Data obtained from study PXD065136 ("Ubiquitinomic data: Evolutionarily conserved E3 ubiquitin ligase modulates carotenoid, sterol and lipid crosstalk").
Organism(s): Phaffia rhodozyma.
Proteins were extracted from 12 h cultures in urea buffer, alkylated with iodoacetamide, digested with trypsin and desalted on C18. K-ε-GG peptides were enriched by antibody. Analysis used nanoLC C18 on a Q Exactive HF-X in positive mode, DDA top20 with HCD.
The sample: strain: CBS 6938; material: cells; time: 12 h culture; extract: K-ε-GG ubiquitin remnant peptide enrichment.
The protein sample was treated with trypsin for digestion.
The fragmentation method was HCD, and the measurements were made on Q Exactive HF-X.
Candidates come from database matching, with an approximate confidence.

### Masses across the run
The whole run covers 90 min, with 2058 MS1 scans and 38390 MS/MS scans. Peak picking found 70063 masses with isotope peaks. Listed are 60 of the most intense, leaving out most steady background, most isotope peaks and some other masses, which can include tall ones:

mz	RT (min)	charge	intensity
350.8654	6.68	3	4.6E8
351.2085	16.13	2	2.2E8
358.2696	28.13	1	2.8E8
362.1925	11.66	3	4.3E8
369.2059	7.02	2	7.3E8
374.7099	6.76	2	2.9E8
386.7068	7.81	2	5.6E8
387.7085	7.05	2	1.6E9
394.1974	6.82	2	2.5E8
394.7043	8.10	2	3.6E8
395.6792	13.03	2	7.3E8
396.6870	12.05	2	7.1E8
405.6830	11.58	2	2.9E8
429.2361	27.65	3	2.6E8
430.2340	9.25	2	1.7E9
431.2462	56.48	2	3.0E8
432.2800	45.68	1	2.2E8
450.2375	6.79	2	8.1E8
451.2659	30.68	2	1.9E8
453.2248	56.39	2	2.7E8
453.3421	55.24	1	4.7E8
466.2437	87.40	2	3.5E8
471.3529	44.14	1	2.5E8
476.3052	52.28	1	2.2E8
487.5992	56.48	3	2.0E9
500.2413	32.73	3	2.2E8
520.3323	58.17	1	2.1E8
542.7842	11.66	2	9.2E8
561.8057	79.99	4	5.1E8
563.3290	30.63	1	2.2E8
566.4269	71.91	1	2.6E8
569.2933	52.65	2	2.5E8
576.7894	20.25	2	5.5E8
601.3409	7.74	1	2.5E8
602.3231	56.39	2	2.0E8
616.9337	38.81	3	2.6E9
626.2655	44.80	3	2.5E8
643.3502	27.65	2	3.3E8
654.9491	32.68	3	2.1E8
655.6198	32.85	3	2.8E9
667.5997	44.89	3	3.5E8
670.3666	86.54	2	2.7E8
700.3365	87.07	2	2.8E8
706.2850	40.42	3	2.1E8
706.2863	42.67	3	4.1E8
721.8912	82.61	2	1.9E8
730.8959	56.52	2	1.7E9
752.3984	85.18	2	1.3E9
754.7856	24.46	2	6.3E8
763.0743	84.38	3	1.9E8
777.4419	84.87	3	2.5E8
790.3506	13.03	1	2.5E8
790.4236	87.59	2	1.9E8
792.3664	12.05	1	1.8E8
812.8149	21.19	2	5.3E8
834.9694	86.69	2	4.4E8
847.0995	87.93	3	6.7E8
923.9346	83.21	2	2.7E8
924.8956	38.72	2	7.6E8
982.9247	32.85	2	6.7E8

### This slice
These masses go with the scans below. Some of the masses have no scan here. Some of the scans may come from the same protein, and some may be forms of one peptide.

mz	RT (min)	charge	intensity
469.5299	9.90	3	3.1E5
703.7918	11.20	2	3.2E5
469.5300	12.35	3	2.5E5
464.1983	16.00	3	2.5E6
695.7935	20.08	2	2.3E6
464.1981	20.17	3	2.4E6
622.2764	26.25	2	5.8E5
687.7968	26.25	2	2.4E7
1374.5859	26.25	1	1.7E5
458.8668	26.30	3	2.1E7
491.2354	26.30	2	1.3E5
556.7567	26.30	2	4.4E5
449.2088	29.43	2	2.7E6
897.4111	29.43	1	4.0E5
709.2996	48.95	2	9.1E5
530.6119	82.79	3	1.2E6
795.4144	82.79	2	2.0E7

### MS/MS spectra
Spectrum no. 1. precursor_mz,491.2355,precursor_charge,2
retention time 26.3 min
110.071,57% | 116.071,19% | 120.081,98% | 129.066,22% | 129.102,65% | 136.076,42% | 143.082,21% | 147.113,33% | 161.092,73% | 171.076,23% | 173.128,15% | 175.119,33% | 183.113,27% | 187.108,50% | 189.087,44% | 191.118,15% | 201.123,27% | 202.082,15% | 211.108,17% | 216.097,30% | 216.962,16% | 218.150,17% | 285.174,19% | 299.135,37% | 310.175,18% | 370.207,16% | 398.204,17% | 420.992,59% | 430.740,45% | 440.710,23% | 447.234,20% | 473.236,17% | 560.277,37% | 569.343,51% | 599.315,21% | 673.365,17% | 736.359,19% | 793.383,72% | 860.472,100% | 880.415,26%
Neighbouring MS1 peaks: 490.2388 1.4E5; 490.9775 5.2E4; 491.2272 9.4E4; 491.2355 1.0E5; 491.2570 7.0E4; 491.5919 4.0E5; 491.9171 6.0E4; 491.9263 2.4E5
Proposed sequence: TSGSTTHYK, 0.99
Source protein: ADP/ATP translocase (A0A0F7SX68, Phaffia rhodozyma)
Peak assignments:
110.07  H immonium
129.10  y1-H2O
136.08  Y immonium
147.11  y1
161.09  a2
171.08  b2-H2O
189.09  b2
310.18  y2
440.71  y8^2+
447.23  y3
736.36  y6
793.38  y7
880.42  y8

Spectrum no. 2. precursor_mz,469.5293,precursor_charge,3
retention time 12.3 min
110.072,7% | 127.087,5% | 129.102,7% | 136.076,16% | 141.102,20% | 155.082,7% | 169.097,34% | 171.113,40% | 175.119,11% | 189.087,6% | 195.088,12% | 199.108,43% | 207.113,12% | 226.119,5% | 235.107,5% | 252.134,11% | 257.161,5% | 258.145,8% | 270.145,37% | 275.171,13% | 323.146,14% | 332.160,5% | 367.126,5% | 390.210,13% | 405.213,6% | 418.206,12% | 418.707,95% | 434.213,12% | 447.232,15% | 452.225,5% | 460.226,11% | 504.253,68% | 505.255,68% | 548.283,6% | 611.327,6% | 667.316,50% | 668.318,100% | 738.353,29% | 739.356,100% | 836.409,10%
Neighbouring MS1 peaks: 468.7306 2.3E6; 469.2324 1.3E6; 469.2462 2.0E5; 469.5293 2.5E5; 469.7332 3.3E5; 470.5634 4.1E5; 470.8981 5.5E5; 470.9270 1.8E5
Proposed sequence: MM(ox)M(ox)TSGSTTHYK, 0.25 / M(ox)MM(ox)TSGSTTHYK, 0.20 / M(ox)M(ox)MTSGSTTHYK, 0.10
Source protein: ADP/ATP translocase (A0A0F7SX68, Phaffia rhodozyma), if the peptide is right
Peak assignments (top candidate):
110.07  H immonium
129.10  y1-H2O
136.08  Y immonium
447.23  y3
548.28  y4
Another precursor seems to contribute: TPAYGGSGAR, charge 2, m/z 468.73; its peaks: y1 175.12, b2 199.11, b3 270.15, y4 390.21, y6 504.25, y7 667.32, y8 738.35

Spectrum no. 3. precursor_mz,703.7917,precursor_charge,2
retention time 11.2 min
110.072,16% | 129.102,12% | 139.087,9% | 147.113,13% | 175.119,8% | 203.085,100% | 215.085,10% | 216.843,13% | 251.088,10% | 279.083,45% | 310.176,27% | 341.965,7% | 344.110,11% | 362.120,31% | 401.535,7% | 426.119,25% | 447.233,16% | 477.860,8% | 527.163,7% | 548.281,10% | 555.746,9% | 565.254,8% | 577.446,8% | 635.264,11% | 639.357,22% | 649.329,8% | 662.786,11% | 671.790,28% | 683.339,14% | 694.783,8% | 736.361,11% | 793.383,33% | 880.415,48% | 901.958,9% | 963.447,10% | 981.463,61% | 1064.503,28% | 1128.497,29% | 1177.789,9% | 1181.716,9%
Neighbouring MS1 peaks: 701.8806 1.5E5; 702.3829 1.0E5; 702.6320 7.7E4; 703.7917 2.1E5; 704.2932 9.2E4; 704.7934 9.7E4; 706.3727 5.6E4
Against scan 1, the neutral mass is about 425.11 Da heavier. The peaks in common include that scan's y1, y2, y3, y6, y7 and y8.
Proposed sequence: M(ox)MM(ox)TSGSTTHYK, 0.55 / MM(ox)M(ox)TSGSTTHYK, 0.45
Source protein: ADP/ATP translocase (A0A0F7SX68, Phaffia rhodozyma)
Peak assignments (top candidate):
110.07  H immonium
129.10  y1-H2O
147.11  y1
215.09  b2-CH4SO
251.09  a2
279.08  b2
310.18  y2
362.12  b3-CH4SO
426.12  b3
447.23  y3
527.16  b4
548.28  y4
555.75  y10-H2O^2+
649.33  y5
671.79  prec-CH4SO^2+
694.78  prec-H2O^2+
736.36  y6
793.38  y7
880.42  y8
963.45  y9-H2O
981.46  y9
1064.50  y10-CH4SO
1128.50  y10

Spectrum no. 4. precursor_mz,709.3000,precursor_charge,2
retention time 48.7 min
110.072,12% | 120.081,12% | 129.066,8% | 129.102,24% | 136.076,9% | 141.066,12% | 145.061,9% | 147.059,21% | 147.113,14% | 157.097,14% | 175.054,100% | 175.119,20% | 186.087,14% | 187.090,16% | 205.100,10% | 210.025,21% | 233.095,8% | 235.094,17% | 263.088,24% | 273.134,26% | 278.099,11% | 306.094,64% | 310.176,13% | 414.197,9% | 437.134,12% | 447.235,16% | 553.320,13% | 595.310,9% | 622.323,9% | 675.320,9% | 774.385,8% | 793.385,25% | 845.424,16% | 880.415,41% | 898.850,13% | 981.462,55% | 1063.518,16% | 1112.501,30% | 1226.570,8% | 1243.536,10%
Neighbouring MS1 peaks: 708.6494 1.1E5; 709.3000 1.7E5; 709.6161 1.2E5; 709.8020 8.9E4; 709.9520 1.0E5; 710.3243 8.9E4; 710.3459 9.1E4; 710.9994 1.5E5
Relative to scan 1, this peptide measures about 436.13 Da heavier. Recurring here: that scan's y1, y2, y3, y7 and y8.
Proposed sequence: (carb)-MMMTSGSTTHYK, 0.90
Source protein: ADP/ATP translocase (A0A0F7SX68, Phaffia rhodozyma)
Peak assignments:
110.07  H immonium
129.10  y1-H2O
136.08  Y immonium
145.06  int SG
147.06  a1
147.11  y1
175.05  b1
205.10  int MT-CO
233.10  int MT
235.09  int MM-CO
263.09  int MM
278.10  a2
306.09  b2
310.18  y2
437.13  b3
447.24  y3
793.39  y7
880.42  y8
981.46  y9
1112.50  y10
1243.54  y11

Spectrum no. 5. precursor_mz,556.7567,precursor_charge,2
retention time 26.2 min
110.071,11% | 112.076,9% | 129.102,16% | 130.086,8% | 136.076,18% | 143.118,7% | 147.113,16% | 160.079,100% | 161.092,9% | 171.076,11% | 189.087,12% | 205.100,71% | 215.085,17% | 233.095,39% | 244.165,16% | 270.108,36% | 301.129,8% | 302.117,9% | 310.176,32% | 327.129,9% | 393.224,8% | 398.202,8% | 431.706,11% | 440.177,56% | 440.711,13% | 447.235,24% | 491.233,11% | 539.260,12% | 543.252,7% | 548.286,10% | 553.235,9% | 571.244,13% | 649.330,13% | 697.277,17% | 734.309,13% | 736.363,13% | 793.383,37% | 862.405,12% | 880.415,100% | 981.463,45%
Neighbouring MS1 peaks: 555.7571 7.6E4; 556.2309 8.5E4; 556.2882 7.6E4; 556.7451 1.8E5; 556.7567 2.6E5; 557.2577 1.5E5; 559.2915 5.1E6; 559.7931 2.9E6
Against scan 1, the neutral mass is about 131.04 Da heavier. The two peak together, so the shorter may have broken off the longer in the ion source. The peaks in common include scan 1's y1, y2, y3, y6, y7, y8 and y8^2+.
Proposed sequence: MTSGSTTHYK, 0.99
Source protein: ADP/ATP translocase (A0A0F7SX68, Phaffia rhodozyma)
Peak assignments:
110.07  H immonium
129.10  y1-H2O
130.09  y1-NH3
136.08  Y immonium
147.11  y1
161.09  int TS-CO
171.08  int TS-H2O
189.09  int TS
205.10  a2
215.09  b2-H2O
233.10  b2
301.13  int HY
302.12  b3-H2O
310.18  y2
431.71  y8-H2O^2+
440.71  y8^2+
447.24  y3
491.23  y9^2+
548.29  y4
649.33  y5
736.36  y6
793.38  y7
862.41  y8-H2O
880.42  y8
981.46  y9

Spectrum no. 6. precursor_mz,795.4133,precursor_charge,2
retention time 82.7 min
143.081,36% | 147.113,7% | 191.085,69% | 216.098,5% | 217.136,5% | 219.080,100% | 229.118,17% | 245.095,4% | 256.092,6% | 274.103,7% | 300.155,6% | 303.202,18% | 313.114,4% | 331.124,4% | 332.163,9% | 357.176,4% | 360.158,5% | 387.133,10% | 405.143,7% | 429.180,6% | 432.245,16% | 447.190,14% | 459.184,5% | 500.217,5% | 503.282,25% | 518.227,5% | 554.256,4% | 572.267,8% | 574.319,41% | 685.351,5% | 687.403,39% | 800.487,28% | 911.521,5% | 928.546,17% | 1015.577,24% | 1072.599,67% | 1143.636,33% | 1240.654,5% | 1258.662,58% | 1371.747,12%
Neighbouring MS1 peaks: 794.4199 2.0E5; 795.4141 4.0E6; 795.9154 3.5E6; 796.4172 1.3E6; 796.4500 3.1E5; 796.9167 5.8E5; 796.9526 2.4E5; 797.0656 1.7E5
Proposed sequence: SMIDAGSQIIAAEGVK, 0.99
Source protein: ADP/ATP translocase (A0A0F7SX68, Phaffia rhodozyma)
Peak assignments:
143.08  int AA
147.11  y1
191.09  a2
216.10  int SQ
219.08  b2
229.12  int ID
300.16  int IDA
303.20  y3
331.12  int DAGS
332.16  b3
357.18  int IDAG
360.16  int MID
429.18  b4-H2O
432.25  y4
447.19  b4
500.22  b5-H2O
503.28  y5
518.23  b5
574.32  y6
687.40  y7
800.49  y8
911.52  y9-NH3
928.55  y9
1015.58  y10
1072.60  y11
1143.64  y12
1240.65  y13-H2O
1258.66  y13
1371.75  y14

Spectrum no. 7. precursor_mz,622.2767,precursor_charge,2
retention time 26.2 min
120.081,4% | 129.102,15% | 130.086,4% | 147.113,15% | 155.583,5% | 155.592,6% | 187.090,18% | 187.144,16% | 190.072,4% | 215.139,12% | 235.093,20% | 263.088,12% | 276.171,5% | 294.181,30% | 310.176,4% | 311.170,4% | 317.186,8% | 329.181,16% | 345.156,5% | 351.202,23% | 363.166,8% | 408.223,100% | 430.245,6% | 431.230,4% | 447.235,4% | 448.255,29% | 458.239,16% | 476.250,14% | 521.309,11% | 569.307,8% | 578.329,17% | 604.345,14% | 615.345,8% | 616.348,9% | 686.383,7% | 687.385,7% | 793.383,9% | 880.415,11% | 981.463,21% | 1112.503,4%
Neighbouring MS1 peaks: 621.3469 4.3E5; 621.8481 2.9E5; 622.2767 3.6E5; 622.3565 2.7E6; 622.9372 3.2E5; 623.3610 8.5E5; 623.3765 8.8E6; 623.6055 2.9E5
Compared with scan 5, this peptide measures about 131.04 Da heavier. The peaks in common include that scan's y1, y2, y3, y7, y8 and y9.
Proposed sequence: MMTSGSTTHYK, 0.99
Source protein: ADP/ATP translocase (A0A0F7SX68, Phaffia rhodozyma)
Peak assignments:
129.10  y1-H2O
130.09  y1-NH3
147.11  y1
235.09  a2
263.09  b2
310.18  y2
447.24  y3
793.38  y7
880.42  y8
981.46  y9
1112.50  y10

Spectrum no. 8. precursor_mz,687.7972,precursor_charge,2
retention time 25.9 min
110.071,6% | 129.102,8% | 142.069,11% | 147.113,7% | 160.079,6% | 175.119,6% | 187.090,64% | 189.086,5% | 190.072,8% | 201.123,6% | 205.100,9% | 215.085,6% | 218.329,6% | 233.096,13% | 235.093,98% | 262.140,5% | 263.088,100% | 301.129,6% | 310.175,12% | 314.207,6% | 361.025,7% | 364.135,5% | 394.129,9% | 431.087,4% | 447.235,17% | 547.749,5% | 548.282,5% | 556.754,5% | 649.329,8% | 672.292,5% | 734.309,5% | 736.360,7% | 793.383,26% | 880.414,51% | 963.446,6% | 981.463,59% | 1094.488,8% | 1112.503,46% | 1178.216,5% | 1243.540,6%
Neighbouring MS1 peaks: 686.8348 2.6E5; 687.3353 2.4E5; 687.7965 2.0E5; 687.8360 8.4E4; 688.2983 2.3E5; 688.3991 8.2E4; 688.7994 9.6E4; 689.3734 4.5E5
Relative to scan 4, the neutral mass is about 43.01 Da lighter. Recurring here: that scan's y1, y2, y3, y7, y8, y9, y10 and y11. Moved by the same mass: scan 4's b2 to 263.09, b3 to 394.13.
Proposed sequence: MMMTSGSTTHYK, 0.99
Source protein: ADP/ATP translocase (A0A0F7SX68, Phaffia rhodozyma)
Peak assignments:
110.07  H immonium
129.10  y1-H2O
147.11  y1
189.09  int TS
205.10  int MT-CO
215.09  int MT-H2O
233.10  int MT
235.09  a2
263.09  b2
301.13  int HY
310.18  y2
364.14  int MMT
394.13  b3
447.24  y3
547.75  y10-H2O^2+
548.28  y4
556.75  y10^2+
649.33  y5
736.36  y6
793.38  y7
880.41  y8
963.45  y9-H2O
981.46  y9
1094.49  y10-H2O
1112.50  y10
1243.54  y11

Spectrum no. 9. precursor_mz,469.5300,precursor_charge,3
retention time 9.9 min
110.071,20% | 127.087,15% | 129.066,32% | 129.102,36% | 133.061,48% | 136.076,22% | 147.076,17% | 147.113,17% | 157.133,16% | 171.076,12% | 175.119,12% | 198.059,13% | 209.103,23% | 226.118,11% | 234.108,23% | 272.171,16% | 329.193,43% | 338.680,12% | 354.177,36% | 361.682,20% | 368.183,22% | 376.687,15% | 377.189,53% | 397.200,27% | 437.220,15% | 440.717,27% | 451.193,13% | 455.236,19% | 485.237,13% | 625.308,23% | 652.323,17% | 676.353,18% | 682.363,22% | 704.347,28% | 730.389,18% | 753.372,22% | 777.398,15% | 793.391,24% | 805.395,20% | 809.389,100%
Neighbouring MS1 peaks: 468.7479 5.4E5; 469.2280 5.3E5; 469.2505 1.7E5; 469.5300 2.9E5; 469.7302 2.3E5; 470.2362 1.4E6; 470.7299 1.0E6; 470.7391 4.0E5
Proposed sequence: MM(ox)M(ox)TSGSTTHYK, 0.35 / M(ox)MM(ox)TSGSTTHYK, 0.30 / M(ox)M(ox)MTSGSTTHYK, 0.20
Source protein: ADP/ATP translocase (A0A0F7SX68, Phaffia rhodozyma)
Peak assignments (top candidate):
110.07  H immonium
129.10  y1-H2O
136.08  Y immonium
147.08  y2-NH3^2+
147.11  y1
397.20  y7^2+
440.72  y8^2+
793.39  y7

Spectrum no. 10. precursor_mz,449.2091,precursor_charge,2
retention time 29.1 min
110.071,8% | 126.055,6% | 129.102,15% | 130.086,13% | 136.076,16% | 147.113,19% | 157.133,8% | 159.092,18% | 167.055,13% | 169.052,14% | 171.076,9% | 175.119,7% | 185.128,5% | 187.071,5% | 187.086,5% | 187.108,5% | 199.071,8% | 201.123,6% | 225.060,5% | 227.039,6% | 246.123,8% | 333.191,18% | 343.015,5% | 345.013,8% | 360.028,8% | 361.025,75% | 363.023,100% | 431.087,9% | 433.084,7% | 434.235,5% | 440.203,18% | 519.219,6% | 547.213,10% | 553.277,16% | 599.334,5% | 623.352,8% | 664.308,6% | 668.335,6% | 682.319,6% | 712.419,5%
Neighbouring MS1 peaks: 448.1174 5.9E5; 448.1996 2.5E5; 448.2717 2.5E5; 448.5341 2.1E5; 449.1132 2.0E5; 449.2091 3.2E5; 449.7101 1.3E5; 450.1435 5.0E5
Proposed sequence: QSEGYWK, 0.99
Source protein: ADP/ATP translocase (A0A0F7SX68, Phaffia rhodozyma)
Peak assignments:
129.10  y1-H2O
130.09  y1-NH3
136.08  Y immonium
147.11  y1
159.09  W immonium
199.07  b2-NH3
333.19  y2
440.20  prec-H2O^2+
547.21  b5-H2O
553.28  y4
664.31  y5-H2O
682.32  y5

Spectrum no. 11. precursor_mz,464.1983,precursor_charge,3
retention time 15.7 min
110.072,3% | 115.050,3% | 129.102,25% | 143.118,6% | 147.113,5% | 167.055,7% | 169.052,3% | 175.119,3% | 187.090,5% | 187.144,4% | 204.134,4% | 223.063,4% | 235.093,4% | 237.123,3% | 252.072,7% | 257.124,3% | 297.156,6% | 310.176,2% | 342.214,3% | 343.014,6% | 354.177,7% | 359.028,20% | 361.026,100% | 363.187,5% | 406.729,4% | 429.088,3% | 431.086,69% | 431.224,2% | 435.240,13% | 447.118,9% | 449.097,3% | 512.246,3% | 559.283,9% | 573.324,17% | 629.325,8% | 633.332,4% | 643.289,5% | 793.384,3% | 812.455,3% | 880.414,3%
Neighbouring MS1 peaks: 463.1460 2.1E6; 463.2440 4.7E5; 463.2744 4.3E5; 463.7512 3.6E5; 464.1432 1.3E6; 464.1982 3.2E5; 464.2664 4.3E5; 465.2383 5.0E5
Proposed sequence: MMM(ox)TSGSTTHYK, 0.40 / M(ox)MMTSGSTTHYK, 0.35 / MM(ox)MTSGSTTHYK, 0.15
Source protein: ADP/ATP translocase (A0A0F7SX68, Phaffia rhodozyma)
Peak assignments (top candidate):
110.07  H immonium
129.10  y1-H2O
147.11  y1
235.09  a2
310.18  y2
793.38  y7
880.41  y8

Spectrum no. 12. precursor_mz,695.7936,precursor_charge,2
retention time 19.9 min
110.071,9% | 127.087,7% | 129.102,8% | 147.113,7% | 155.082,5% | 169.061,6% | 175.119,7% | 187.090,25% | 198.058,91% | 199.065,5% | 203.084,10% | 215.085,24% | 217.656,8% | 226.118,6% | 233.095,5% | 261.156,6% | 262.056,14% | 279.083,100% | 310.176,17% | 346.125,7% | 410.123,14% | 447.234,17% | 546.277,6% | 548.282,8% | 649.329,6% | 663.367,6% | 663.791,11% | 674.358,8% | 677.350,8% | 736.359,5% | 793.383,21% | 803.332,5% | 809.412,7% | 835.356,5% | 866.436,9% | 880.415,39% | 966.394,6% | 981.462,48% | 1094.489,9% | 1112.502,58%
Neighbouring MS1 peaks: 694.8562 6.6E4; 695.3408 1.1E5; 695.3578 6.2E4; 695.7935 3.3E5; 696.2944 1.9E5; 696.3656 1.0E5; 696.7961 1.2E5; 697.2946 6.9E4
Against scan 8, this peptide measures about 15.99 Da heavier. The peaks in common include that scan's y3, y4, y5, y6, y7, y8, y9 and y10. Moved by the same mass: scan 8's b2 to 279.08, b3 to 410.12.
Proposed sequence: MM(ox)MTSGSTTHYK, 0.85 / M(ox)MMTSGSTTHYK, 0.15
Source protein: ADP/ATP translocase (A0A0F7SX68, Phaffia rhodozyma)
Peak assignments (top candidate):
110.07  H immonium
129.10  y1-H2O
147.11  y1
215.09  b2-CH4SO
233.10  int MT
279.08  b2
310.18  y2
346.13  b3-CH4SO
410.12  b3
447.23  y3
548.28  y4
649.33  y5
663.79  prec-CH4SO^2+
736.36  y6
793.38  y7
880.42  y8
981.46  y9
1094.49  y10-H2O
1112.50  y10

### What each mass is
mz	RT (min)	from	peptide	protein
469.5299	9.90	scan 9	MM(ox)M(ox)TSGSTTHYK (site uncertain)	ADP/ATP translocase (A0A0F7SX68)
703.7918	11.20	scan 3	M(ox)MM(ox)TSGSTTHYK (site uncertain)	ADP/ATP translocase (A0A0F7SX68)
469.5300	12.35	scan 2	MM(ox)M(ox)TSGSTTHYK (only a guess)	ADP/ATP translocase (A0A0F7SX68), if the peptide is right
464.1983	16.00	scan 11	MMM(ox)TSGSTTHYK (site uncertain)	ADP/ATP translocase (A0A0F7SX68)
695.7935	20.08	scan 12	MM(ox)MTSGSTTHYK (site uncertain)	ADP/ATP translocase (A0A0F7SX68)
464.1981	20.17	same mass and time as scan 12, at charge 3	MM(ox)MTSGSTTHYK (site uncertain)	ADP/ATP translocase (A0A0F7SX68)
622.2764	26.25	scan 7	MMTSGSTTHYK	ADP/ATP translocase (A0A0F7SX68)
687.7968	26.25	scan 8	MMMTSGSTTHYK	ADP/ATP translocase (A0A0F7SX68)
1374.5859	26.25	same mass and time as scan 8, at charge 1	MMMTSGSTTHYK	ADP/ATP translocase (A0A0F7SX68)
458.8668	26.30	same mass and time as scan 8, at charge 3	MMMTSGSTTHYK	ADP/ATP translocase (A0A0F7SX68)
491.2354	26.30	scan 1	TSGSTTHYK	ADP/ATP translocase (A0A0F7SX68)
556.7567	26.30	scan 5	MTSGSTTHYK	ADP/ATP translocase (A0A0F7SX68)
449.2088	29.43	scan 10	QSEGYWK	ADP/ATP translocase (A0A0F7SX68)
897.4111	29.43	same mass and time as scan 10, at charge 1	QSEGYWK	ADP/ATP translocase (A0A0F7SX68)
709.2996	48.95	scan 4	(carb)-MMMTSGSTTHYK	ADP/ATP translocase (A0A0F7SX68)
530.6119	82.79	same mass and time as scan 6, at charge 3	SMIDAGSQIIAAEGVK	ADP/ATP translocase (A0A0F7SX68)
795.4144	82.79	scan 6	SMIDAGSQIIAAEGVK	ADP/ATP translocase (A0A0F7SX68)

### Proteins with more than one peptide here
- Scans 1, 3, 4, 5, 6, 7, 8, 9, 10, 11 and 12: 6 peptides of ADP/ATP translocase (A0A0F7SX68, Phaffia rhodozyma). These scans cover residues 108-114 and 244-271 of its 310 residues. Scan 2 may belong here too.